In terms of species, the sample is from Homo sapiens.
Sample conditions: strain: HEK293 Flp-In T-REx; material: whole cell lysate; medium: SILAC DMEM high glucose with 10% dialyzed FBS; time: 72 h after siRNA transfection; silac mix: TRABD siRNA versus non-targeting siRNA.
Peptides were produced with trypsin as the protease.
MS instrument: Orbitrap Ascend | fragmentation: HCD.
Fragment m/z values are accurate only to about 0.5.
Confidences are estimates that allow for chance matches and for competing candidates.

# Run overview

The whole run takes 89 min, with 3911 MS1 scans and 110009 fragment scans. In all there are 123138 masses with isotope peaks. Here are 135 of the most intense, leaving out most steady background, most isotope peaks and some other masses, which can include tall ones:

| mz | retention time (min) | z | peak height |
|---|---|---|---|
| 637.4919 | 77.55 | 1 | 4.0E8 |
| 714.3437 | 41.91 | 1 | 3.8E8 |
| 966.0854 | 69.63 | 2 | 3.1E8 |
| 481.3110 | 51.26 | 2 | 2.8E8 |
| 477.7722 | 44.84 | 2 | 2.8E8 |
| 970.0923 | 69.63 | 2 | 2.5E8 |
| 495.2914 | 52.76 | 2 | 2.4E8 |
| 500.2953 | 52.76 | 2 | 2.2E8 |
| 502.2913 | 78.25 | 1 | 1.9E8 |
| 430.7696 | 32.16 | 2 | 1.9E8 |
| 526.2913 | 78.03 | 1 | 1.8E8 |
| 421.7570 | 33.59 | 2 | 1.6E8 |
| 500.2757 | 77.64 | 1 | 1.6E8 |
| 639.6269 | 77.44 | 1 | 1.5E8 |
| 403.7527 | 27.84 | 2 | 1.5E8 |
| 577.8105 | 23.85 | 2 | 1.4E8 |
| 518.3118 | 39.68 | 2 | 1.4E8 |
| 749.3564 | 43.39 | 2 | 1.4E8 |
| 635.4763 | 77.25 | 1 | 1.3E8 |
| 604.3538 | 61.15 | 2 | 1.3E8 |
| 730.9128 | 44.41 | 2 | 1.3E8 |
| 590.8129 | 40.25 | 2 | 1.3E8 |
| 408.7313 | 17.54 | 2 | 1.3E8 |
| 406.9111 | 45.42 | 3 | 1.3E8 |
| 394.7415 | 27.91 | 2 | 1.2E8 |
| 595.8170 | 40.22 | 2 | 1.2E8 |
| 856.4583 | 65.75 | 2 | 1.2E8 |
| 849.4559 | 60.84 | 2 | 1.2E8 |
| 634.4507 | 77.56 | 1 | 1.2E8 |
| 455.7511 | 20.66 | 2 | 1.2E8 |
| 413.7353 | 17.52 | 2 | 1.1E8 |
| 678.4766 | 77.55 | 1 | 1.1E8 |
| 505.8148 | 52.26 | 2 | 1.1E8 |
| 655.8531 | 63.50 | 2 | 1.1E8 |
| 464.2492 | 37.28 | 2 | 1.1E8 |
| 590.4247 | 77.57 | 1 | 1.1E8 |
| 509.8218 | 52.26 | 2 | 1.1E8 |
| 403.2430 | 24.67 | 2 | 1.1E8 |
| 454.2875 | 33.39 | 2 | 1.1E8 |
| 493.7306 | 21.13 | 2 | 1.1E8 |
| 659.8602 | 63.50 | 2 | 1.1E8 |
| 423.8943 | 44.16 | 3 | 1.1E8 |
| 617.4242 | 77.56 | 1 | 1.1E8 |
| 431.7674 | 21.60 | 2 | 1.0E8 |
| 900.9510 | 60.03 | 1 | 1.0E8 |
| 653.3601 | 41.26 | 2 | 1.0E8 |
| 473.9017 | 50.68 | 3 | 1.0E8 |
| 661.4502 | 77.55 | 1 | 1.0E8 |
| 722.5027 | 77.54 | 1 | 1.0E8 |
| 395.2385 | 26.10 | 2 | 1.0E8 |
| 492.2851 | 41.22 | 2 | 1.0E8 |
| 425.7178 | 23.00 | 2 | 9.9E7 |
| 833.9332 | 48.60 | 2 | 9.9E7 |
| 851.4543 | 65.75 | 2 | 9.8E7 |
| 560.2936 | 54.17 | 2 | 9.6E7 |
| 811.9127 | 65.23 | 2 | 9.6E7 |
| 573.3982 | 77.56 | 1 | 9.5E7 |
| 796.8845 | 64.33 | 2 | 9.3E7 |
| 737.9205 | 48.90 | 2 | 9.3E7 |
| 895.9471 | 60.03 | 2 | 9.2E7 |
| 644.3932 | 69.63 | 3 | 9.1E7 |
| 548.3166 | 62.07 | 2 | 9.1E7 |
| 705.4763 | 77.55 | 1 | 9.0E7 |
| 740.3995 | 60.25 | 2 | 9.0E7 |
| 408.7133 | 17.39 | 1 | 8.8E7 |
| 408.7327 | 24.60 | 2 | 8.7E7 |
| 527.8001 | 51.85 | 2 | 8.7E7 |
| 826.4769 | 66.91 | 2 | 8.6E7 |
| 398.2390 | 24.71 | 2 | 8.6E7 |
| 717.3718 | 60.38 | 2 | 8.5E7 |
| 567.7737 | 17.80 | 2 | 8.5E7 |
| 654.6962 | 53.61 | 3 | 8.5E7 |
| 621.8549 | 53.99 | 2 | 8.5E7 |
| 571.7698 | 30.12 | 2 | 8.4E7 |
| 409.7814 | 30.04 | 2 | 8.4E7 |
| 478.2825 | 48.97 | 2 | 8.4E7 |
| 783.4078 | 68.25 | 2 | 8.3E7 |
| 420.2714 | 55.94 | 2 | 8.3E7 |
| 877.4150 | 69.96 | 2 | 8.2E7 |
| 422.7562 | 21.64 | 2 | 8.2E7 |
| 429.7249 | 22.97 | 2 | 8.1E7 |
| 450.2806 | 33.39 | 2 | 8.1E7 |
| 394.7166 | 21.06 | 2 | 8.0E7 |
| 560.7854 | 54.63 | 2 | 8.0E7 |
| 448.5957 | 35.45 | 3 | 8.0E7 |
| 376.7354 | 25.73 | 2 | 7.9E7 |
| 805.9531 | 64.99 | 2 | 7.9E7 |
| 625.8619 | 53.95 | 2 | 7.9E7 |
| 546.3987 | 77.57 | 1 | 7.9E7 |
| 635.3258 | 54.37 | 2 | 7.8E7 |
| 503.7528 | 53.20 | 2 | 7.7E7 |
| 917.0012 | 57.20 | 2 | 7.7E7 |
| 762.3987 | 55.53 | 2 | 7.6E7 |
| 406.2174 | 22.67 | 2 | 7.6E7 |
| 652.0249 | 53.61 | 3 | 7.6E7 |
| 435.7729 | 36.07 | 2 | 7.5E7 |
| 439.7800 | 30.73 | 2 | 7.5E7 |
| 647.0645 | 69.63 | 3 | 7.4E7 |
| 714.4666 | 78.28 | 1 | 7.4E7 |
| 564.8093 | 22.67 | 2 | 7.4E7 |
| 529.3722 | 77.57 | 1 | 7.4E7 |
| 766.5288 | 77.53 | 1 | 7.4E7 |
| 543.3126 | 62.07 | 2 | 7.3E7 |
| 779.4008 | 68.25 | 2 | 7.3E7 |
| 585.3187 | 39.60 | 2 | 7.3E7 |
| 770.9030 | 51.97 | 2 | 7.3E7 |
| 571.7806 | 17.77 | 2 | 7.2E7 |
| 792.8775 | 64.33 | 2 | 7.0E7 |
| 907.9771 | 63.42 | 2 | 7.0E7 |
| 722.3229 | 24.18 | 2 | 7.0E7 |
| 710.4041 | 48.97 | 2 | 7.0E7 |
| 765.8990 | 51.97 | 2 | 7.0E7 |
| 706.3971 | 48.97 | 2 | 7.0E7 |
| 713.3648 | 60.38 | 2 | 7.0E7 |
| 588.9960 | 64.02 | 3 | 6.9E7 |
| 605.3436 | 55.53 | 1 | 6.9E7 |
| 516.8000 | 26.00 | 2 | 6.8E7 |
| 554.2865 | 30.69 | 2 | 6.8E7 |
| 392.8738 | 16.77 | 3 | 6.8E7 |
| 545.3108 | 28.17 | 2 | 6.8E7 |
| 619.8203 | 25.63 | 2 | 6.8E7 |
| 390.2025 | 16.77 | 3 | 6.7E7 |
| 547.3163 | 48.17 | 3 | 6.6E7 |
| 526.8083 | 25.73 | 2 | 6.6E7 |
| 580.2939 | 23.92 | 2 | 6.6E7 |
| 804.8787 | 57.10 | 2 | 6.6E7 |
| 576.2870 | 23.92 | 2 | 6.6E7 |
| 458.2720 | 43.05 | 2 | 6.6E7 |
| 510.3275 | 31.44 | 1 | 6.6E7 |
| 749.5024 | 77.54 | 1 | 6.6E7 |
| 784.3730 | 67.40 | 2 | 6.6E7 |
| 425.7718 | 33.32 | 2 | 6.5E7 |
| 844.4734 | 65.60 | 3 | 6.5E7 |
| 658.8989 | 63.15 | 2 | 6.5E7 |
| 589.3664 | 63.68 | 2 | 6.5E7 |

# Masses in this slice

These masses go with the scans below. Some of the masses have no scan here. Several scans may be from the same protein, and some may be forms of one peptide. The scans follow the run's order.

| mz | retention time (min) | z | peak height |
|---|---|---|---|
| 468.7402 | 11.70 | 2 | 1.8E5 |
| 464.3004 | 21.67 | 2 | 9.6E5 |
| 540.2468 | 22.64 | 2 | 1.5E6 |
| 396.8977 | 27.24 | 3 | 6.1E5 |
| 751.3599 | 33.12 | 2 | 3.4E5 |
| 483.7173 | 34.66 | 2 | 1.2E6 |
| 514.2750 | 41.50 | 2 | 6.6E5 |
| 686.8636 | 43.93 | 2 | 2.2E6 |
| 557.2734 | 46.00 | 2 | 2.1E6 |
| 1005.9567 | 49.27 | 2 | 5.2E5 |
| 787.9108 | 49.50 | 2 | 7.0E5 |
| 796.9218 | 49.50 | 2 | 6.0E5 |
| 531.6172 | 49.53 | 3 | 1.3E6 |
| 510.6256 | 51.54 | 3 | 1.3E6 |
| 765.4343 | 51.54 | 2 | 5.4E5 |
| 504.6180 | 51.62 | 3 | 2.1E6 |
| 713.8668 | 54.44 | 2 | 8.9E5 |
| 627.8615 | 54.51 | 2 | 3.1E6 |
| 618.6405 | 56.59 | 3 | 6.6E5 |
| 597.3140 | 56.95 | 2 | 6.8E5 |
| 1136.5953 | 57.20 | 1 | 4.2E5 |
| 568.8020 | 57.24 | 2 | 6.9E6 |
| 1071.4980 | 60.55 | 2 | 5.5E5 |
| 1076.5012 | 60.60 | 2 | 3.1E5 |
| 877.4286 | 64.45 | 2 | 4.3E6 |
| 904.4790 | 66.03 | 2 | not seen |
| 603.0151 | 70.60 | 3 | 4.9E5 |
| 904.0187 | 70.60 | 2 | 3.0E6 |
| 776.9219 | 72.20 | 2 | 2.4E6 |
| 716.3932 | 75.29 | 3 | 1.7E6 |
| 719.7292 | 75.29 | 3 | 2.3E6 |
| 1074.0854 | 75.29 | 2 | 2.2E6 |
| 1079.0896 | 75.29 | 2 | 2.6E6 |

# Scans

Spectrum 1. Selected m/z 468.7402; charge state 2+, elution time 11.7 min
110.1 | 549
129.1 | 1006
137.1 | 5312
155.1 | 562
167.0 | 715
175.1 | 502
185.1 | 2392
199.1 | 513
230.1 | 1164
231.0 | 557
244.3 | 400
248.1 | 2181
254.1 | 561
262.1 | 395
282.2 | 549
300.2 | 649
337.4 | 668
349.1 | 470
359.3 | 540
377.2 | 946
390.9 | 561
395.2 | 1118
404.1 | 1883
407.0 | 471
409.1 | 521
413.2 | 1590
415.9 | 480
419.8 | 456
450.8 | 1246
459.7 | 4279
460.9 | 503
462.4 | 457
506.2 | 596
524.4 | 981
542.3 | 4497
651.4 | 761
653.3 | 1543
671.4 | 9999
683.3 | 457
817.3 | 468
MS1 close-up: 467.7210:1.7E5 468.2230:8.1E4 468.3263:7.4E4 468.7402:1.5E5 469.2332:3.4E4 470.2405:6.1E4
Annotated peaks: y5 = 671.4, y4 = 542.3, parent-H2O++ = 459.7, y1 = 185.1, b2-H2O = 248.1, y6++ = 404.1, y3 = 413.2, y5-H2O = 653.3, b3 = 395.2, b4 or y4-H2O = 524.4, b3-H2O = 377.2, y1-H2O = 167.0, y2 = 300.2, b4-H2O = 506.2, y2-H2O = 282.2
Candidate: EK[Label:13C(6)15N(2)]EELDR[Label:13C(6)15N(4)]
How sure: near certain

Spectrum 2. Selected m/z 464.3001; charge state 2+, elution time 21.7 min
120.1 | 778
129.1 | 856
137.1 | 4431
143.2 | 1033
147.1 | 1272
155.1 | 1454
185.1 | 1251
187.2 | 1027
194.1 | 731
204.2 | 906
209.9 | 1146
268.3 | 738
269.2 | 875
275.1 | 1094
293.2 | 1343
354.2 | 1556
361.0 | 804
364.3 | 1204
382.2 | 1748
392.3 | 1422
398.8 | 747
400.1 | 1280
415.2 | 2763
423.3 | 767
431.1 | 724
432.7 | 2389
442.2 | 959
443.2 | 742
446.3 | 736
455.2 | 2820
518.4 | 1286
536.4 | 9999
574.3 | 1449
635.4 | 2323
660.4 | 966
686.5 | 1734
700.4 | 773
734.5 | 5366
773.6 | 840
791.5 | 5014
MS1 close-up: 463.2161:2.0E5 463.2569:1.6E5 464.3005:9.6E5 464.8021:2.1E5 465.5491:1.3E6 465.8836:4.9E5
Annotated peaks: y6 = 536.4, y8 = 734.5, y9 = 791.5, y1-H2O = 137.1, parent-H2O++ = 455.2, y7 = 635.4, y4 = 382.2, y1 = 155.1, b4 = 392.3, b3 = 293.2, a6 or y6-H2O = 518.4, a4 or y4-H2O = 364.3, b3-H2O = 275.1, b8 = 660.4, b9 = 773.6, y2 = 268.3, b2 = 194.1
Candidate: K[Label:13C(6)15N(2)]GVVPGGGLK[Label:13C(6)15N(2)]
How sure: near certain

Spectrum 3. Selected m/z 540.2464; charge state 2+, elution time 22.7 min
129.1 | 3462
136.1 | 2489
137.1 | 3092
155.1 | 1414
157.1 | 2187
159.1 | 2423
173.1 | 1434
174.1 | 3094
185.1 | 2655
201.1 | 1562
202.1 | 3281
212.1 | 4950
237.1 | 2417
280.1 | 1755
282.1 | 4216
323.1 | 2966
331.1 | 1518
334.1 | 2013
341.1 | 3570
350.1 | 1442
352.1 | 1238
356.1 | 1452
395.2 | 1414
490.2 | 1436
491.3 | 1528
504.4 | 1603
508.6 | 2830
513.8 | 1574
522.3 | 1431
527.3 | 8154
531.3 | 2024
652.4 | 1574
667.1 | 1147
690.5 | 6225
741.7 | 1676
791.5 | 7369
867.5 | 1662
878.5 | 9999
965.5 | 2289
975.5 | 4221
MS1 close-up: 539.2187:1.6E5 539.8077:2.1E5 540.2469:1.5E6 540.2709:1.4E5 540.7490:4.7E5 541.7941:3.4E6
Annotated peaks: y7 = 878.5, y4 = 527.3, y6 = 791.5, y5 = 690.5, y2 = 212.1, y3 = 341.1, b2 = 202.1, a2 = 174.1, y1-H2O = 137.1, y3-H2O = 323.1, b2-NH3 = 185.1, imm. Y = 136.1, imm. W = 159.1, y8 = 965.5, parent-H2O++ = 531.3, y1 = 155.1
Candidate: NSSTYWEGK[Label:13C(6)15N(2)]
How sure: near certain

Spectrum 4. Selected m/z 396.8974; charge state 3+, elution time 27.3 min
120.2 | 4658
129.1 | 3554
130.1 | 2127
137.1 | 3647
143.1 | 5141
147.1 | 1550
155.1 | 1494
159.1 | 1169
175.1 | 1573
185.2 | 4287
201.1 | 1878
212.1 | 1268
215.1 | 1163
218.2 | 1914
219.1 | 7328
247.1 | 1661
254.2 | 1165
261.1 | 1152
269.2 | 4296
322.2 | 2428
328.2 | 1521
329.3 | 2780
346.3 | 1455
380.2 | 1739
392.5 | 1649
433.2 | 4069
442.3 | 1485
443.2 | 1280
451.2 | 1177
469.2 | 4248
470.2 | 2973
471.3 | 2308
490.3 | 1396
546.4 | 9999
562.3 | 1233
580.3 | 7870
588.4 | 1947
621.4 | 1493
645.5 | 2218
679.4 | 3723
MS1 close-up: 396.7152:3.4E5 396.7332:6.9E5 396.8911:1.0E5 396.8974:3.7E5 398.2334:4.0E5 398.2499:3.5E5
Annotated peaks: y3 = 269.2, y5 = 469.2, y1-H2O = 137.1, y4-H2O = 380.2, y1 = 155.1, b5 = 621.4, y2 = 212.1
Candidate: LK[Label:13C(6)15N(2)]ELEVAEGGK[Label:13C(6)15N(2)]
How sure: near certain

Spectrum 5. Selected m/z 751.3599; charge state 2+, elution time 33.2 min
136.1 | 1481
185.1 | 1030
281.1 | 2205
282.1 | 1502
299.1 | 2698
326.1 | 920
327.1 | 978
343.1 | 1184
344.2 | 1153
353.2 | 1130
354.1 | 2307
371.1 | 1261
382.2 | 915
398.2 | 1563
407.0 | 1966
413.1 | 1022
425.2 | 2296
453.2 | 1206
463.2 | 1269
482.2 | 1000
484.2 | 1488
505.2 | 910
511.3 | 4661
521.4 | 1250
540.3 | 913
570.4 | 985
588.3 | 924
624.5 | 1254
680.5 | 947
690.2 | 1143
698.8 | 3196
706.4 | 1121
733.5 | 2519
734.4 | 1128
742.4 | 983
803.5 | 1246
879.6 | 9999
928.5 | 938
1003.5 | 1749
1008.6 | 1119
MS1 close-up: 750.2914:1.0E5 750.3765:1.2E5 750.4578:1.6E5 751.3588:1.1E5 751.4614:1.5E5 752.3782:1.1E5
Annotated peaks: y9 = 879.6, y5 = 511.3, imm. Y = 136.1, y6 = 624.5, y10 = 1008.6, y1 = 185.1, parent-H2O++ = 742.4, y3 = 327.1
Candidate: TDYNEPGTIPSAAR[Label:13C(6)15N(4)]
How sure: very likely

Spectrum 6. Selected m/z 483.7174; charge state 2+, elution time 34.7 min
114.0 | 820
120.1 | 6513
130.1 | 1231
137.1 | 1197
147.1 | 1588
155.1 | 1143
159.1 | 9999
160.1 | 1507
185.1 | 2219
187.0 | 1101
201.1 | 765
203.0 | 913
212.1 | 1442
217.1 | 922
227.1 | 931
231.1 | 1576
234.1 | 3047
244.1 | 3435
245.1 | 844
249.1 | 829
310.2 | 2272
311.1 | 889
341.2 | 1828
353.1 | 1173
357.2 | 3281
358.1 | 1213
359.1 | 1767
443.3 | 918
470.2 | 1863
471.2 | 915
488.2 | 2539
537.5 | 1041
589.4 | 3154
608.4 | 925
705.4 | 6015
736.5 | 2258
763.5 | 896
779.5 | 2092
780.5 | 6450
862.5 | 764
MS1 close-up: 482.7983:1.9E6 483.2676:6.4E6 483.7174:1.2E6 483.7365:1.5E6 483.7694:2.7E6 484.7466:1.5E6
Annotated peaks: imm. F = 120.1, y5 = 589.4, y4 = 488.2, y6 = 736.5, y4-H2O = 470.2, y3-H2O = 341.2, y3 = 359.1, b2 = 231.1, y2 = 212.1, y1-H2O = 137.1, y1 = 155.1, b5 = 608.4, a2 = 203.0
Candidate: DDFTEFGK[Label:13C(6)15N(2)]
How sure: near certain

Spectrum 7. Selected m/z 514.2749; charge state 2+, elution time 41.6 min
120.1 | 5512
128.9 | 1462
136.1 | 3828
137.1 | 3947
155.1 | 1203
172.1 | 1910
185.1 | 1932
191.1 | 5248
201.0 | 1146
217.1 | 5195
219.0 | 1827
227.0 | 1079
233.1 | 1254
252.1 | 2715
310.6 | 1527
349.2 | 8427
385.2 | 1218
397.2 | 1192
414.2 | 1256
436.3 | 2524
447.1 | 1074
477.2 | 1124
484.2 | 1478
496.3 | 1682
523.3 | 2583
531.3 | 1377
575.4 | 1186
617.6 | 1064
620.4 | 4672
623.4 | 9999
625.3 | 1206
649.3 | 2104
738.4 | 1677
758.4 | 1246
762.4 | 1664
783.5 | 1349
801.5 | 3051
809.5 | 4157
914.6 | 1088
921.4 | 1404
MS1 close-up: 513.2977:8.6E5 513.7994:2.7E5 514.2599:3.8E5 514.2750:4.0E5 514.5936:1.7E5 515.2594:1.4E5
Annotated peaks: y5 = 623.4, imm. F = 120.1, a2 = 191.1, y7 = 809.5, y1 = 185.1, b2 = 219.0, y6 = 738.4, b5-H2O = 484.2, y3 = 397.2, b2-H2O = 201.0
Candidate: AFADPEVLR[Label:13C(6)15N(4)]
How sure: near certain

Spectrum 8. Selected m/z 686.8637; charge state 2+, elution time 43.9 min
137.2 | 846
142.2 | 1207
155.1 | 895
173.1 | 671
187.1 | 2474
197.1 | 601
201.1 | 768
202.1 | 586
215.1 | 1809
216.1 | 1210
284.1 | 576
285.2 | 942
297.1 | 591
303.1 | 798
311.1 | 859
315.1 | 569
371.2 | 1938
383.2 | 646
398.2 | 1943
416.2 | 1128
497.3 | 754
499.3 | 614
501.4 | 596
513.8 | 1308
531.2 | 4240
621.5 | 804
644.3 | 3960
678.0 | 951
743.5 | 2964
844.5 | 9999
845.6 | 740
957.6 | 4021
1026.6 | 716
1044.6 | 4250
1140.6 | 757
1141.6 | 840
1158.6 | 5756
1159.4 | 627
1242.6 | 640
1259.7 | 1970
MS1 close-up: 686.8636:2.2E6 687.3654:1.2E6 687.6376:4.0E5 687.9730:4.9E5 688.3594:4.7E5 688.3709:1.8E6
Annotated peaks: y7 = 844.5, y10 = 1158.6, y9 = 1044.6, y4 = 531.2, y8 = 957.6, y5 = 644.3, y6 = 743.5, a2 = 187.1, y11 = 1259.7, b4-H2O = 398.2, y3 = 371.2, b2 = 215.1, y9-H2O++ = 513.8, b4 = 416.2, parent-H2O++ = 678.0, y1 = 155.1, b3-H2O = 311.1, y1-H2O = 137.2, y10-NH3 = 1141.6, y11-H2O++ = 621.5, y10-H2O = 1140.6, y7 isotope = 845.6, y9-H2O = 1026.6, y11-NH3 = 1242.6, b2-H2O = 197.1, a5 = 501.4, y2 = 284.1
Candidate: ITNSLTVLC[Carbamidomethyl]SEK[Label:13C(6)15N(2)]
How sure: near certain

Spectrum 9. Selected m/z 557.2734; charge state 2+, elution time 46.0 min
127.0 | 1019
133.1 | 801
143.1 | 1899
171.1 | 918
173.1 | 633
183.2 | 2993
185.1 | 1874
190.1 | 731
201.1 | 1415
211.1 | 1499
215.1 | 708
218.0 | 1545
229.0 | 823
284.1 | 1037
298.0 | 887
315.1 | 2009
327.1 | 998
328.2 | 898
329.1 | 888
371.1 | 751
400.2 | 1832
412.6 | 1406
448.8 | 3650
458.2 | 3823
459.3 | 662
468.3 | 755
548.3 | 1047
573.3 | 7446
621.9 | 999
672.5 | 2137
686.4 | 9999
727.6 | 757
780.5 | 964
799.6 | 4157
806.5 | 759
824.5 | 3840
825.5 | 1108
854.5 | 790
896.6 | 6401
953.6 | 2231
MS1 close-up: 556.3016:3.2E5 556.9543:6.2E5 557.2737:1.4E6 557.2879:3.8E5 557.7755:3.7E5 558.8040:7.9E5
Annotated peaks: y5 = 686.4, y4 = 573.3, y7 = 896.6, y6 = 799.6, y3 = 458.2, y7++ = 448.8, y8 = 953.6, b3 = 315.1, y1 = 185.1, y6++ or a4 = 400.2, b2 = 218.0, parent-H2O++ = 548.3, y2-H2O = 327.1, a1 = 133.1, y8-H2O++ = 468.3, a2 = 190.1, y3 isotope = 459.3
Candidate: C[Carbamidomethyl]GPLIDLC[Carbamidomethyl]R[Label:13C(6)15N(4)]
How sure: near certain

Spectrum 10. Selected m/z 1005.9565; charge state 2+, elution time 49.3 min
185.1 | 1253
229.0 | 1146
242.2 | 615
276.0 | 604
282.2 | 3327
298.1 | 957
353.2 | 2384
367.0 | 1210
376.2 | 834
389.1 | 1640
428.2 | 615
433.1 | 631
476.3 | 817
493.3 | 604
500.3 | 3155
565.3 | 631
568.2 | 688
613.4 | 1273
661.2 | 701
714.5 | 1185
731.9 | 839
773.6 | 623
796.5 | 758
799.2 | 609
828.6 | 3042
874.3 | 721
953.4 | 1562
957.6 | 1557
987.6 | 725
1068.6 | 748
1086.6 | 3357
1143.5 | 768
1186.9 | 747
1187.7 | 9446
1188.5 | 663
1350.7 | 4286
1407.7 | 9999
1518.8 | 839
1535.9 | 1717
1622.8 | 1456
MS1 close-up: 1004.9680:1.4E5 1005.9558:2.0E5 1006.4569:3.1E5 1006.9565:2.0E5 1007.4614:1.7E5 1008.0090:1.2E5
Annotated peaks: y12 = 1407.7, y10 = 1187.7, y11 = 1350.7, y9 = 1086.6, y2 = 282.2, y4 = 500.3, y7 = 828.6, y3 = 353.2, y13 = 1535.9, b3 = 389.1, y8 = 957.6, y14 = 1622.8, y5 = 613.4, y1 = 185.1, y6 = 714.5, b2 = 229.0, y13-NH3 = 1518.8, b4 = 476.3, a7 = 796.5, y9-H2O = 1068.6, b6 = 661.2
Candidate: LDC[Carbamidomethyl]SQGYTEENTIFAPR[Label:13C(6)15N(4)]
How sure: near certain

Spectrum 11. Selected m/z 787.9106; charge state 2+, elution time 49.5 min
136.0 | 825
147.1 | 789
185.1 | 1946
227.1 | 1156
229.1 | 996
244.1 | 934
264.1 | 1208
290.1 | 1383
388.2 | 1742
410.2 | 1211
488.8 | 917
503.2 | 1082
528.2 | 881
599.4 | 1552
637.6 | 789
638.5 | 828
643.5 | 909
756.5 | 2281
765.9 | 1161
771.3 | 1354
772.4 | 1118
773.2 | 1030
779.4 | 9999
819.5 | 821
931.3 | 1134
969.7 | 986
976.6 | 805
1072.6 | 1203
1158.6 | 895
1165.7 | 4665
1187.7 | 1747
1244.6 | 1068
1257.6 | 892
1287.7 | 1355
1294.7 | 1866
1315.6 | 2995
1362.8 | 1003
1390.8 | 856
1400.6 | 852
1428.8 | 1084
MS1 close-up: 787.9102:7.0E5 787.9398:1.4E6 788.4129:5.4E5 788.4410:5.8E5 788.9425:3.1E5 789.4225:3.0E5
Annotated peaks: parent-H2O++ = 779.4, b13 = 1315.6, b6 = 756.5, b11 = 1187.7, y4 = 388.2, a13 = 1287.7, y9++ = 410.2, b10 = 1072.6, b14 = 1428.8, y5 = 503.2, b12 = 1244.6, b5 = 643.5, y9 = 819.5, y1 = 147.1
Candidate: REPFLLSGGDDGALK
How sure: near certain

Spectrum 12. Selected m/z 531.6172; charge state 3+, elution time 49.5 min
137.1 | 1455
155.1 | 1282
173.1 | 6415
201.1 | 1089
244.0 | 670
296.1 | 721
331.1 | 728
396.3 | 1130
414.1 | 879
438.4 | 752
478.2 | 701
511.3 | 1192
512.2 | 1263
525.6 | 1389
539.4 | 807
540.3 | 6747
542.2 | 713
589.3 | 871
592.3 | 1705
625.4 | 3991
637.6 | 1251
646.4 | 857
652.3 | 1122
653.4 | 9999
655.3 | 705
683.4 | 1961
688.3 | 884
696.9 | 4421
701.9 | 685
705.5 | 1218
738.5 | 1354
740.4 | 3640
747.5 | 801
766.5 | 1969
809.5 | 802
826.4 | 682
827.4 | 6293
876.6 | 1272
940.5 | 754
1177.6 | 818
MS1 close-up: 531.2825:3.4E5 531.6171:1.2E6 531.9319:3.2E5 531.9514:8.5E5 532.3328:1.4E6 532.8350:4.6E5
Annotated peaks: b5 = 653.4, b4 = 540.3, y9 = 827.4, a5 = 625.4, y8 = 740.4, b6 = 766.5, y7 = 683.4, y1-H2O = 137.1, parent-H2O+++ = 525.6, a6 = 738.5, y1 = 155.1, a4 = 512.2, y5 = 511.3, y4 = 396.3, y9++ = 414.1, y9-H2O = 809.5, y10 = 940.5, b2 = 296.1, b10++ = 542.2
Candidate: R[Label:13C(6)15N(4)]EPFLLSGGDDGALK[Label:13C(6)15N(2)]
How sure: near certain

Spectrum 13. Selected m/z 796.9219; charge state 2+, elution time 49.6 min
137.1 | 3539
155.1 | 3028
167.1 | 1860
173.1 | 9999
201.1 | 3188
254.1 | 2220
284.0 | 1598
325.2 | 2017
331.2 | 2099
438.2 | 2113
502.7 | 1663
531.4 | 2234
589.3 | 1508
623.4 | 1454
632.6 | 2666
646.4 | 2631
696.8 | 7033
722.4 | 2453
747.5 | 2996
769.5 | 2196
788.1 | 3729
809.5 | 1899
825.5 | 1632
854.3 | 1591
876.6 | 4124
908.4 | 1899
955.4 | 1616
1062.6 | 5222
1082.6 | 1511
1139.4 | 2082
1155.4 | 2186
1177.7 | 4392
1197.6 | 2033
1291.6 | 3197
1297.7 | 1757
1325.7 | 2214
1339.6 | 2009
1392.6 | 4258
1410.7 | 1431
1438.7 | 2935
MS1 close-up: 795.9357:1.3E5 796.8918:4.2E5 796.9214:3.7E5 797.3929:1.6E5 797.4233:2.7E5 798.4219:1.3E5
Annotated peaks: parent-H2O++ = 788.1, y1-H2O = 137.1, y1 = 155.1, b14 = 1438.7, y8-H2O = 722.4, b13 = 1325.7, b11 = 1197.6, y9-H2O = 809.5, y13 = 1297.7, a7 = 825.5, b10 = 1082.6, a14 = 1410.7
Candidate: R[Label:13C(6)15N(4)]EPFLLSGGDDGALK[Label:13C(6)15N(2)]
How sure: likely

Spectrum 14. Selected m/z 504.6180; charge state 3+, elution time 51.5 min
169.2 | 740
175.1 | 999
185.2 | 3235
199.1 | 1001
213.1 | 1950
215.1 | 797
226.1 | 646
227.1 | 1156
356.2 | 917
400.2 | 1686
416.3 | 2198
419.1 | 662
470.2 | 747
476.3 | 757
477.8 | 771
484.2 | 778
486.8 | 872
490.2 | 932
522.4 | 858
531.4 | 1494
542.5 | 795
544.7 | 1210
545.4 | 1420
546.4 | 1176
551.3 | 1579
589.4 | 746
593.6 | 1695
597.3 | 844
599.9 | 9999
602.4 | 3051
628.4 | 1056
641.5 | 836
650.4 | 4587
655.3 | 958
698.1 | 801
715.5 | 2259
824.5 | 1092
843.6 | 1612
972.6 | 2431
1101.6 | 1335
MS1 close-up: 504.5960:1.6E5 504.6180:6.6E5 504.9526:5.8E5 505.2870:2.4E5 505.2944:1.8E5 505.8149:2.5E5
Annotated peaks: y10++ = 599.9, y11++ = 650.4, a2 = 185.2, y5 = 602.4, y8 = 972.6, y6 = 715.5, y3 = 416.3, b2 = 213.1, y7 = 843.6, y9++ = 551.3, y4 = 531.4, y9 = 1101.6, y1 = 175.1, y8++ = 486.8, y11-H2O++ = 641.5, y12-H2O++ = 698.1, y9-H2O++ = 542.5, y8-H2O++ = 477.8
Candidate: VLTPEEQLADKLR
How sure: near certain

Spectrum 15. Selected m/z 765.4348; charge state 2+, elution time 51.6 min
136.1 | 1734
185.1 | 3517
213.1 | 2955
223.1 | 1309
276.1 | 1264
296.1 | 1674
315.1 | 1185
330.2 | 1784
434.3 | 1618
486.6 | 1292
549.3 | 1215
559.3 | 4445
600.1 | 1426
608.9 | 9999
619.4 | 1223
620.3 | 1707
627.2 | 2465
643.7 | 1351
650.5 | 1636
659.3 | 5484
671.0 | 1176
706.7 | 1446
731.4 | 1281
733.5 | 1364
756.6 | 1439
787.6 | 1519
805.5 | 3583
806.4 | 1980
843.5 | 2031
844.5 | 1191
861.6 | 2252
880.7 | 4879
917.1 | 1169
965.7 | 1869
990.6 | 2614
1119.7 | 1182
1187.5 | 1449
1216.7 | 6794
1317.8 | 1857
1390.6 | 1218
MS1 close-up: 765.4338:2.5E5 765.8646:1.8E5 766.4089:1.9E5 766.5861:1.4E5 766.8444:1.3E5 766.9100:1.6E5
Against scan 14, the neutral mass is about 18.02 Da heavier. The peaks in common include scan 14's b2. Shifted by that mass: that scan's y3 to 434.3, y4 to 549.3, y5 to 620.3, y6 to 733.5, y7 to 861.6.
Annotated peaks: y10++ = 608.9, y10 = 1216.7, y11++ = 659.3, y1 or a2 = 185.1, b2 = 213.1, y8 = 990.6, y7 = 861.6, y7-H2O = 843.5, y11 = 1317.8, y5 = 620.3, b3-H2O = 296.1, y11-H2O++ = 650.5, y3 = 434.3, parent-H2O++ = 756.6, y6 = 733.5, y4 = 549.3, y9 = 1119.7
Candidate: VLTPEEQLADK[Label:13C(6)15N(2)]LR[Label:13C(6)15N(4)]
How sure: near certain

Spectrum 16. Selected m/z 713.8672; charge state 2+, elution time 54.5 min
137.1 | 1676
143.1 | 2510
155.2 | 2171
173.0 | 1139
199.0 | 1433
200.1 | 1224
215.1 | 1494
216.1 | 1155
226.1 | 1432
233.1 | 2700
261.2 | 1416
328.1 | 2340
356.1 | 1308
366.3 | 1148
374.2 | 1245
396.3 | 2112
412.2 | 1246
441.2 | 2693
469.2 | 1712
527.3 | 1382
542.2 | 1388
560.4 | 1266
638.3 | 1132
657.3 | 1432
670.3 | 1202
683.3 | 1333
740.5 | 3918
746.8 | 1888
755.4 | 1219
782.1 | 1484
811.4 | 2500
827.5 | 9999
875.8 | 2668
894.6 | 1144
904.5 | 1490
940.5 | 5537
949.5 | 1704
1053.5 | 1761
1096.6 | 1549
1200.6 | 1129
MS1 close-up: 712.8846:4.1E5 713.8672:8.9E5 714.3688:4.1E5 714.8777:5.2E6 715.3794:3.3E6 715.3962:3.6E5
Compared with scan 12, this peptide measures about 166.11 Da lighter. Recurring here: that scan's y1, y4, y7, y8, y9 and y10. Shifted by that mass: scan 12's b4 to 374.2 (b3 here).
Annotated peaks: y9 = 827.5, y10 = 940.5, y8 = 740.5, y1 = 155.2, y4 = 396.3, y11 = 1053.5, b4-H2O = 469.2, y1-H2O = 137.1, a2 = 199.0, y11++ = 527.3, y7 = 683.3, b3 = 374.2, b6-NH3 = 670.3, y12 = 1200.6
Candidate: EPFLLSGGDDGALK[Label:13C(6)15N(2)]
How sure: near certain

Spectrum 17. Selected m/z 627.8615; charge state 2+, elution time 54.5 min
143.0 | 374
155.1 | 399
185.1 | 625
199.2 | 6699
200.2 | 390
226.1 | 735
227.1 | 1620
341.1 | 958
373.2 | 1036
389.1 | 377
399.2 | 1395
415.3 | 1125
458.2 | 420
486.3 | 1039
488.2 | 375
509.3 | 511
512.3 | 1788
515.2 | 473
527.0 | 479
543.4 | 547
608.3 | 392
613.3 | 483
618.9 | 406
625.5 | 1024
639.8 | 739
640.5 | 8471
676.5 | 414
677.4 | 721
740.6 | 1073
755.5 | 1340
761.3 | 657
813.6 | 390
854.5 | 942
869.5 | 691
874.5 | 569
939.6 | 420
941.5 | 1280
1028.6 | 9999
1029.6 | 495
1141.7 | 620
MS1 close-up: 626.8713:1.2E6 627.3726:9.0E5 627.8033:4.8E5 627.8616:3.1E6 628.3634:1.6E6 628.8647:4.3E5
Annotated peaks: y9 = 1028.6, y5 = 640.5, a2 = 199.2, b2 = 227.1, y6 = 755.5, y8 = 941.5, y3 = 415.3, a4 = 373.2, y7 = 854.5, y10 = 1141.7, y4 = 543.4, y9 isotope = 1029.6, parent-H2O++ = 618.9, y1 = 155.1
Candidate: LISSVDPQFLK[Label:13C(6)15N(2)]
How sure: near certain

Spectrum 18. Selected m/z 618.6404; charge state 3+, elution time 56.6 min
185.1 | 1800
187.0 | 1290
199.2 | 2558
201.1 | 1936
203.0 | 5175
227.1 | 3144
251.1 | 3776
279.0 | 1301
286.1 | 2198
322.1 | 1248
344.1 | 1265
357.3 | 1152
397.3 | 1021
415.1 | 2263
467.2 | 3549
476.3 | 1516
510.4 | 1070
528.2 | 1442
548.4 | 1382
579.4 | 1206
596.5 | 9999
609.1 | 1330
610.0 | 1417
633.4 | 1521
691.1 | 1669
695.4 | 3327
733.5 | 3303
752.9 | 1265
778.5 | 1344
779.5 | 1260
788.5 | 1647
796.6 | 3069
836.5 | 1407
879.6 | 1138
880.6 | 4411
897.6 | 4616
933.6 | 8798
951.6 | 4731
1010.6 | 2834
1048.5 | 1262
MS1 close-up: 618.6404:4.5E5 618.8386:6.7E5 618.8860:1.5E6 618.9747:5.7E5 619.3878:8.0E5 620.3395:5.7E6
Annotated peaks: y8 = 933.6, a2 = 251.1, y8++ = 467.2, y12++ = 695.4, y14++ or b7-H2O = 788.5, y7 = 836.5, a7 = 778.5, b2 = 279.0, y13++ = 752.9, y9 = 1048.5, a3 = 322.1
Candidate: FMADIDLDPGC[Carbamidomethyl]TLNK[Label:13C(6)15N(2)]K[Label:13C(6)15N(2)]
How sure: near certain

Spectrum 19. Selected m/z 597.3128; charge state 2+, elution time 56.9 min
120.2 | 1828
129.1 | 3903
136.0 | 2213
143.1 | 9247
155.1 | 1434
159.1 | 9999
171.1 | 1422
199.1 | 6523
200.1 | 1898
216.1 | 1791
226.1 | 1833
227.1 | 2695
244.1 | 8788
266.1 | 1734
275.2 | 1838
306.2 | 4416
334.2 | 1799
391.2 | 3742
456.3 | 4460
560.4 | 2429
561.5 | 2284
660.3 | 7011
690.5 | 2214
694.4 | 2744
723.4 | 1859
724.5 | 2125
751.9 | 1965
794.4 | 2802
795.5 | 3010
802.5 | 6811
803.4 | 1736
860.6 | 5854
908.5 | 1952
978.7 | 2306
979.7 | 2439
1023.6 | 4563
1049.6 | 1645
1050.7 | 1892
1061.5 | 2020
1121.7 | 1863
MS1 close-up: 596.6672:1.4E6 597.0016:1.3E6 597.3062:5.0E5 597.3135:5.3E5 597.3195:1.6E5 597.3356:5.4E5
Annotated peaks: a1 = 143.1, y2 = 244.1, y8 = 860.6, y9 = 1023.6, y4 = 456.3, a2 = 306.2, y1-H2O = 129.1, b3 = 391.2, y2-NH3 = 227.1, y6 = 690.5, imm. Y = 136.0, y2-H2O = 226.1, imm. F = 120.2, b2 = 334.2, b1 = 171.1
Candidate: [Carbamidomethyl]-IYGISFPDPK
How sure: very likely

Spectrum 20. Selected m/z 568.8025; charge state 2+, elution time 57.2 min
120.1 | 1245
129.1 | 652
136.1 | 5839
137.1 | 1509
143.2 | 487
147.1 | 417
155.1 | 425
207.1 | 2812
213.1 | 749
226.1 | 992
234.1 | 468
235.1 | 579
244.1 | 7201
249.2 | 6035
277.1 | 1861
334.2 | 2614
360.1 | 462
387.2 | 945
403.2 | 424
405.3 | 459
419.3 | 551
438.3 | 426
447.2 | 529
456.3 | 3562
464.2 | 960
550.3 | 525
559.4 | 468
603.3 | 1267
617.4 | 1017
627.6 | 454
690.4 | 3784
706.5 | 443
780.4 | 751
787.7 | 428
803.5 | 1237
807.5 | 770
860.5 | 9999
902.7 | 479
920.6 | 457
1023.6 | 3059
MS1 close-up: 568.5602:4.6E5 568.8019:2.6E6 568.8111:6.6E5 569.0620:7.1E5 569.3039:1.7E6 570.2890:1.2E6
Relative to scan 19, the neutral mass is about 57.02 Da lighter. Recurring here: that scan's y2, y4, y6, y8 and y9. Moved by the same mass: that scan's b2 to 277.1, b3 to 334.2.
Annotated peaks: y8 = 860.5, y2 = 244.1, a2 = 249.2, imm. Y = 136.1, y6 = 690.4, y4 = 456.3, y9 = 1023.6, b3 = 334.2, b2 = 277.1, y5 = 603.3, imm. F = 120.1, y7 = 803.5, y2-H2O = 226.1, y1-H2O = 129.1, a4 = 419.3, b4 = 447.2, y4-H2O = 438.3, y1 = 147.1
Candidate: IYGISFPDPK
How sure: near certain

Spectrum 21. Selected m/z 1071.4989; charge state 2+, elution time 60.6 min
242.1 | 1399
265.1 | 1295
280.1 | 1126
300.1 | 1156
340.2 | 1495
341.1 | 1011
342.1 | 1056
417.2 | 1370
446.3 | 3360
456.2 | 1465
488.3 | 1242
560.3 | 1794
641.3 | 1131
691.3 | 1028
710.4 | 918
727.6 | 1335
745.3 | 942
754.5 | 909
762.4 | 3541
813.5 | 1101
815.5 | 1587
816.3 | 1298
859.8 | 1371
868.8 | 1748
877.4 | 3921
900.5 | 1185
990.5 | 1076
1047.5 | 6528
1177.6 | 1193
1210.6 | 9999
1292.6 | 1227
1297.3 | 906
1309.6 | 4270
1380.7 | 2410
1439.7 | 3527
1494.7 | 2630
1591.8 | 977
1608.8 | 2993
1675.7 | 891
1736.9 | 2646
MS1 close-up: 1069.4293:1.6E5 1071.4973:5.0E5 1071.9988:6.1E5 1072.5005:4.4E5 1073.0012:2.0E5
Annotated peaks: y11 = 1210.6, y10 = 1047.5, y12 = 1309.6, y8 = 877.4, y7 or b7 = 762.4, y4 = 446.3, y15 = 1608.8, y14 = 1494.7, y13 or b13 = 1380.7, y5 = 560.3, b8-H2O = 815.5, b4-H2O = 417.2, y12-NH3 = 1292.6, y9 = 990.5, y6 = 691.3, y15-NH3 = 1591.8, b7-NH3 or y7-NH3 = 745.3
Candidate: ETFGVNNAVYGIDAMNPSSR
How sure: near certain

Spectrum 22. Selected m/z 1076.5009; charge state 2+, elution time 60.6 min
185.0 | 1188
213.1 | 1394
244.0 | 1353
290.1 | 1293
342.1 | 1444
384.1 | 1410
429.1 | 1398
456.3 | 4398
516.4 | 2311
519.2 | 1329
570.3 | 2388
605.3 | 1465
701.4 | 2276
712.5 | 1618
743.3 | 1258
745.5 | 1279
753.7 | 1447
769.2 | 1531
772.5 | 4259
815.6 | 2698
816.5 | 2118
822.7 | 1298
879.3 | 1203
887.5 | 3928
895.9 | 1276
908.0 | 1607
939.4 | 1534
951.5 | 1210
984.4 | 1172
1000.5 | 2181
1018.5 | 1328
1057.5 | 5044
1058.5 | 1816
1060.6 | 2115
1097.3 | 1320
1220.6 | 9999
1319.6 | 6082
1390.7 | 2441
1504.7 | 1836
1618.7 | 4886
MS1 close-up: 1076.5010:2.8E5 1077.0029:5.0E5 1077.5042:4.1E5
Compared with scan 21, the neutral mass is about 10.00 Da heavier. Moved by the same mass: that scan's y4 to 456.3, y5 to 570.3, y6 to 701.4, y8 to 887.5, y9 to 1000.5.
Annotated peaks: y11 = 1220.6, y12 = 1319.6, y10 = 1057.5, y15 = 1618.7, y4 = 456.3, y7 = 772.5, y8 = 887.5, y13 = 1390.7, y5 = 570.3, b5-H2O = 516.4, y6 = 701.4, y9 = 1000.5, y14 = 1504.7, y10 isotope = 1058.5, y3-NH3 = 342.1, b2-H2O = 213.1, b7-NH3 = 745.5, y1 = 185.0
Candidate: ETFGVNNAVYGIDAMNPSSR[Label:13C(6)15N(4)]
How sure: near certain

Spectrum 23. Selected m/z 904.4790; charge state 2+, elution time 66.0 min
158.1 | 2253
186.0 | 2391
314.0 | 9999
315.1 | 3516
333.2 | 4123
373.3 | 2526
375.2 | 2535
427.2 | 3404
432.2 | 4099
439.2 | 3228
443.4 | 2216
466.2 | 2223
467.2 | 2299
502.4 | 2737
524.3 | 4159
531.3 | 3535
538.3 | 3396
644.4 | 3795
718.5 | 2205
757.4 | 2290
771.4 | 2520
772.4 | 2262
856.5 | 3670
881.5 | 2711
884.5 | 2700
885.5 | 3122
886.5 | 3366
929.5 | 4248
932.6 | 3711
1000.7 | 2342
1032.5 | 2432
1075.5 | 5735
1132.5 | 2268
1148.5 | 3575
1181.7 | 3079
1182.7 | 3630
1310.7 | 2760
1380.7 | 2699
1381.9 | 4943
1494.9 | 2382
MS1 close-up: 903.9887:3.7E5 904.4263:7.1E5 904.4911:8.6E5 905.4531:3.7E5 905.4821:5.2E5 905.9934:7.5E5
Annotated peaks: b3 = 314.0, y12 = 1381.9, y3 = 333.2, y4 = 432.2, y6 = 644.4, y10 = 1182.7, y5 = 531.3, b4 = 427.2, y11 = 1310.7, b7-H2O = 771.4, b2 = 186.0, y13 = 1494.9, y7 = 757.4, a2 = 158.1
Candidate: NAQLAQYN[Deamidated]FILVVGEK
How sure: likely
Other possibilities: NAQLAQ[Deamidated]YNFILVVGEK - long shot
The peaks do not settle the modification site.

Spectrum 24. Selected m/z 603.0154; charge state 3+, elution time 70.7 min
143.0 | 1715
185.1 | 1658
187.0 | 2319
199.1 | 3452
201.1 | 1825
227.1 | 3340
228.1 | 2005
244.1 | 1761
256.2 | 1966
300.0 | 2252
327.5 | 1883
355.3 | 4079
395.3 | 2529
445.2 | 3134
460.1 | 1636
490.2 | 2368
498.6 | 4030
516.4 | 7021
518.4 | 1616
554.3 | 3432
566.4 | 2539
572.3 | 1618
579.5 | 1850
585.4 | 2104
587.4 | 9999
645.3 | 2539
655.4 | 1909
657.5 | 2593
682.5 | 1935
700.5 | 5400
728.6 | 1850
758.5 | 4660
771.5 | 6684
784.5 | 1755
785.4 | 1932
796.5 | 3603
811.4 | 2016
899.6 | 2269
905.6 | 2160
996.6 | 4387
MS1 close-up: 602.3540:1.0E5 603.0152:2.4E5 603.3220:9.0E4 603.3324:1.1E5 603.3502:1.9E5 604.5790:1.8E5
Annotated peaks: y5 = 587.4, y4 = 516.4, y7 = 771.5, y6 = 700.5, y9 = 996.6, b3 = 355.3, y9++ = 498.6, a2 = 199.1, b10++ = 554.3, b2 = 227.1, y3 = 445.2, y8 = 899.6, b7 = 811.4, b6 or y6-H2O = 682.5, y1 = 185.1
Candidate: LLQVVEEPQALAAFLR[Label:13C(6)15N(4)]
How sure: near certain

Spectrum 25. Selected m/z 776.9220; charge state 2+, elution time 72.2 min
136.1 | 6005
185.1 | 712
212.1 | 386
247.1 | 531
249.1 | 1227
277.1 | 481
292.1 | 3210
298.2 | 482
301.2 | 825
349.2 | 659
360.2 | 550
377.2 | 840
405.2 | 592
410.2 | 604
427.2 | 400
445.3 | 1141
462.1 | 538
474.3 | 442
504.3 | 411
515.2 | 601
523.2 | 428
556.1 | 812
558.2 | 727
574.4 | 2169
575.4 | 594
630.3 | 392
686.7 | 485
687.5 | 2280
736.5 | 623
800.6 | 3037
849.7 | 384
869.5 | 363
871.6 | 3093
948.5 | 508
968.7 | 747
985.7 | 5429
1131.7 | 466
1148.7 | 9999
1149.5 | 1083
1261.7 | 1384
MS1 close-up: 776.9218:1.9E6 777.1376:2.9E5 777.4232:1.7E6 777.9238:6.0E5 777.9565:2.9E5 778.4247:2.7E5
Annotated peaks: y9 = 1148.7, imm. Y = 136.1, y8 = 985.7, b3 = 292.1, y7 = 871.6, y6 = 800.6, y5 = 687.5, y4 = 574.4, y10 = 1261.7, y3 = 445.3, y9 isotope = 1149.5, a4 = 377.2, y8-NH3 = 968.7, y1 = 185.1, b7-NH3 = 736.5, y4 isotope = 575.4, b4 = 405.2, y2 = 298.2, y9-NH3 = 1131.7
Candidate: GAYIYNALIEFIR[Label:13C(6)15N(4)]
How sure: near certain

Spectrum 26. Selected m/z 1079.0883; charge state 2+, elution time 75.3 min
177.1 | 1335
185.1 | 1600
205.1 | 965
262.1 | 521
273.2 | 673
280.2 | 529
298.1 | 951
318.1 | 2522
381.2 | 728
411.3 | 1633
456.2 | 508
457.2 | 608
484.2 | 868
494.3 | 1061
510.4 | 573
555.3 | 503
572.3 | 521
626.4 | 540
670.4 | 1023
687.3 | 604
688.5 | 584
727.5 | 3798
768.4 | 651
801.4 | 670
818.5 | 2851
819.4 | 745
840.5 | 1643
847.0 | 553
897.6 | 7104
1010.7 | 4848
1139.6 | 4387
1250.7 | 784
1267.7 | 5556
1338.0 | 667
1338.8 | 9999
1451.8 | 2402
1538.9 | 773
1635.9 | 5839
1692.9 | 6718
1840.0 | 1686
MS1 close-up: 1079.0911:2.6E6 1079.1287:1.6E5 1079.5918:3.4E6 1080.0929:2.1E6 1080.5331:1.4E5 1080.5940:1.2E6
Annotated peaks: y12 = 1338.8, y8 = 897.6, y16 = 1692.9, y15 = 1635.9, y11 = 1267.7, y9 = 1010.7, y10 = 1139.6, y6 = 727.5, y15++ = 818.5, b3 = 318.1, y13 = 1451.8, y17 = 1840.0, y7 = 840.5, y3 = 411.3, y1 = 185.1, a2 = 177.1, a5 = 494.3, y5 = 670.4, b2 = 205.1, y2 = 298.1, y11-NH3 = 1250.7, y14 = 1538.9, b8 = 819.4, b8-H2O = 801.4, y4 = 510.4, y16++ = 847.0, y2-H2O = 280.2
Candidate: GFLFGPSLAQELGLGC[Carbamidomethyl]VLIR[Label:13C(6)15N(4)]
How sure: near certain

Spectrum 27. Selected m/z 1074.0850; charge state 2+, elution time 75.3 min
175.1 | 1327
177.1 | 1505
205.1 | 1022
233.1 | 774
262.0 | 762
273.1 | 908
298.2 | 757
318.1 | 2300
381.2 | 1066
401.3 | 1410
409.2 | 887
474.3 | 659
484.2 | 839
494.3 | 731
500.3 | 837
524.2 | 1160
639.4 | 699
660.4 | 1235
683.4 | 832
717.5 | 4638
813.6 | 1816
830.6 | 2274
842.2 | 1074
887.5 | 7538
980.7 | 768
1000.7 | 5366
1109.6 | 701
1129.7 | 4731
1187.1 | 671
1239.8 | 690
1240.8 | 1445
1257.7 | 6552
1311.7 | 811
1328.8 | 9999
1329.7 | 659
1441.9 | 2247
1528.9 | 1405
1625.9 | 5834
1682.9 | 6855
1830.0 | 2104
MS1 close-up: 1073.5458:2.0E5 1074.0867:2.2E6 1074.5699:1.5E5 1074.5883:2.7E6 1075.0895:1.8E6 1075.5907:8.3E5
Against scan 26, the neutral mass is about 10.01 Da lighter. Shared peaks include scan 26's b2 and b3. Shifted by that mass: scan 26's y1 to 175.1, y3 to 401.3, y4 to 500.3, y5 to 660.4, y6 to 717.5.
Annotated peaks: y12 = 1328.8, y8 = 887.5, y16 = 1682.9, y11 = 1257.7, y15 = 1625.9, y9 = 1000.7, y10 = 1129.7, y6 = 717.5, b3 = 318.1, y7 = 830.6, y13 = 1441.9, y17 = 1830.0, y15++ or y7-NH3 = 813.6, a2 = 177.1, y3 = 401.3, y14 = 1528.9, y1 = 175.1, y5 = 660.4, y16++ = 842.2, b2 = 205.1, y4 = 500.3, y12-NH3 = 1311.7, a5 = 494.3, y11-H2O = 1239.8, y12 isotope = 1329.7
Candidate: GFLFGPSLAQELGLGC[Carbamidomethyl]VLIR
How sure: near certain

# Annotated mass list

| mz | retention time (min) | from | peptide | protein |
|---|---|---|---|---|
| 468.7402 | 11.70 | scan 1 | EK[Label:13C(6)15N(2)]EELDR[Label:13C(6)15N(4)] | CDC37 |
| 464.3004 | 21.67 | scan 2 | K[Label:13C(6)15N(2)]GVVPGGGLK[Label:13C(6)15N(2)] | EIF3J |
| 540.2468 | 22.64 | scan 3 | NSSTYWEGK[Label:13C(6)15N(2)] | TARS1 |
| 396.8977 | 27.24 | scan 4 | LK[Label:13C(6)15N(2)]ELEVAEGGK[Label:13C(6)15N(2)] | CDC37 |
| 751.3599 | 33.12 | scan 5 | TDYNEPGTIPSAAR[Label:13C(6)15N(4)] | SPEN |
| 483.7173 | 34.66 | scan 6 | DDFTEFGK[Label:13C(6)15N(2)] | EIF3J |
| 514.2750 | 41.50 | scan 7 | AFADPEVLR[Label:13C(6)15N(4)] | ANKHD1 (or a close relative) |
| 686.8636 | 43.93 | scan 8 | ITNSLTVLC[Carbamidomethyl]SEK[Label:13C(6)15N(2)] | EIF3J |
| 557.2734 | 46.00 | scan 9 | C[Carbamidomethyl]GPLIDLC[Carbamidomethyl]R[Label:13C(6)15N(4)] | TARS1 |
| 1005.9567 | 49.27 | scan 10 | LDC[Carbamidomethyl]SQGYTEENTIFAPR[Label:13C(6)15N(4)] | PBDC1 |
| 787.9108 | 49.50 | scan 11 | REPFLLSGGDDGALK | GRWD1 |
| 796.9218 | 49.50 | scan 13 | R[Label:13C(6)15N(4)]EPFLLSGGDDGALK[Label:13C(6)15N(2)] (uncertain) | GRWD1, if the peptide is right |
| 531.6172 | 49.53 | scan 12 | R[Label:13C(6)15N(4)]EPFLLSGGDDGALK[Label:13C(6)15N(2)] | GRWD1 |
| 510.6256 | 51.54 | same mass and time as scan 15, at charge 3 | VLTPEEQLADK[Label:13C(6)15N(2)]LR[Label:13C(6)15N(4)] | EIF3J |
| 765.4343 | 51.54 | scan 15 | VLTPEEQLADK[Label:13C(6)15N(2)]LR[Label:13C(6)15N(4)] | EIF3J |
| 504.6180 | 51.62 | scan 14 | VLTPEEQLADKLR | EIF3J |
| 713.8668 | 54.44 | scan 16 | EPFLLSGGDDGALK[Label:13C(6)15N(2)] | GRWD1 |
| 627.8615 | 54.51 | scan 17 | LISSVDPQFLK[Label:13C(6)15N(2)] | PBDC1 |
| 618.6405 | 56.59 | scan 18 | FMADIDLDPGC[Carbamidomethyl]TLNK[Label:13C(6)15N(2)]K[Label:13C(6)15N(2)] | TARS1 |
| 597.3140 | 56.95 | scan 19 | [Carbamidomethyl]-IYGISFPDPK | TARS1 |
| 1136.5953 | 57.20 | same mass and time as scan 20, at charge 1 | IYGISFPDPK | TARS1 |
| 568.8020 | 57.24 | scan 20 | IYGISFPDPK | TARS1 |
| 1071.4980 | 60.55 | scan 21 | ETFGVNNAVYGIDAMNPSSR | EIF3J |
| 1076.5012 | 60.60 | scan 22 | ETFGVNNAVYGIDAMNPSSR[Label:13C(6)15N(4)] | EIF3J |
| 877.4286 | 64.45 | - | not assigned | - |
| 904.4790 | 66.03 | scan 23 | NAQLAQYN[Deamidated]FILVVGEK (site uncertain) | TARS1 (or a close relative) |
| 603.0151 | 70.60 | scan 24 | LLQVVEEPQALAAFLR[Label:13C(6)15N(4)] | GRWD1 |
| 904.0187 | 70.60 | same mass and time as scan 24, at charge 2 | LLQVVEEPQALAAFLR[Label:13C(6)15N(4)] | GRWD1 |
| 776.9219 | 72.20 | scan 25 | GAYIYNALIEFIR[Label:13C(6)15N(4)] | TARS1 |
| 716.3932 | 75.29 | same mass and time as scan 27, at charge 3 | GFLFGPSLAQELGLGC[Carbamidomethyl]VLIR | APRT |
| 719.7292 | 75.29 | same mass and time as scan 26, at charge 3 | GFLFGPSLAQELGLGC[Carbamidomethyl]VLIR[Label:13C(6)15N(4)] | APRT |
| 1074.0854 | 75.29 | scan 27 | GFLFGPSLAQELGLGC[Carbamidomethyl]VLIR | APRT |
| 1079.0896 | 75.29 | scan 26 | GFLFGPSLAQELGLGC[Carbamidomethyl]VLIR[Label:13C(6)15N(4)] | APRT |

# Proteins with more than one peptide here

- Scans 1 and 4: 2 peptides of Hsp90 co-chaperone Cdc37 (CDC37, Q16543). These scans cover residues 46-52 and 68-78 of its 378 residues.
- Scans 2, 6, 8, 14, 15, 21 and 22: 5 peptides of Eukaryotic translation initiation factor 3 subunit J (EIF3J, O75822). These scans cover residues 107-119, 134-161, 199-210 and 224-233 of its 258 residues.
- Scans 3, 9, 18, 19, 20, 23 and 25: 6 peptides of Threonine--tRNA ligase 1, cytoplasmic (TARS1, P26639). These scans cover residues 254-262, 280-288, 297-306, 349-361, 646-661 and 664-679 of its 723 residues. 1 of the peptides could also come from a close relative.
- Scans 10 and 17: 2 peptides of Protein PBDC1 (PBDC1, Q9BVG4). These scans cover residues 53-63 and 123-139 of its 233 residues.
- Scans 11, 12, 16 and 24: 3 peptides of Glutamate-rich WD repeat-containing protein 1 (GRWD1, Q9BQ67). These scans cover residues 183-198 and 319-333 of its 446 residues. Scan 13 may belong here too.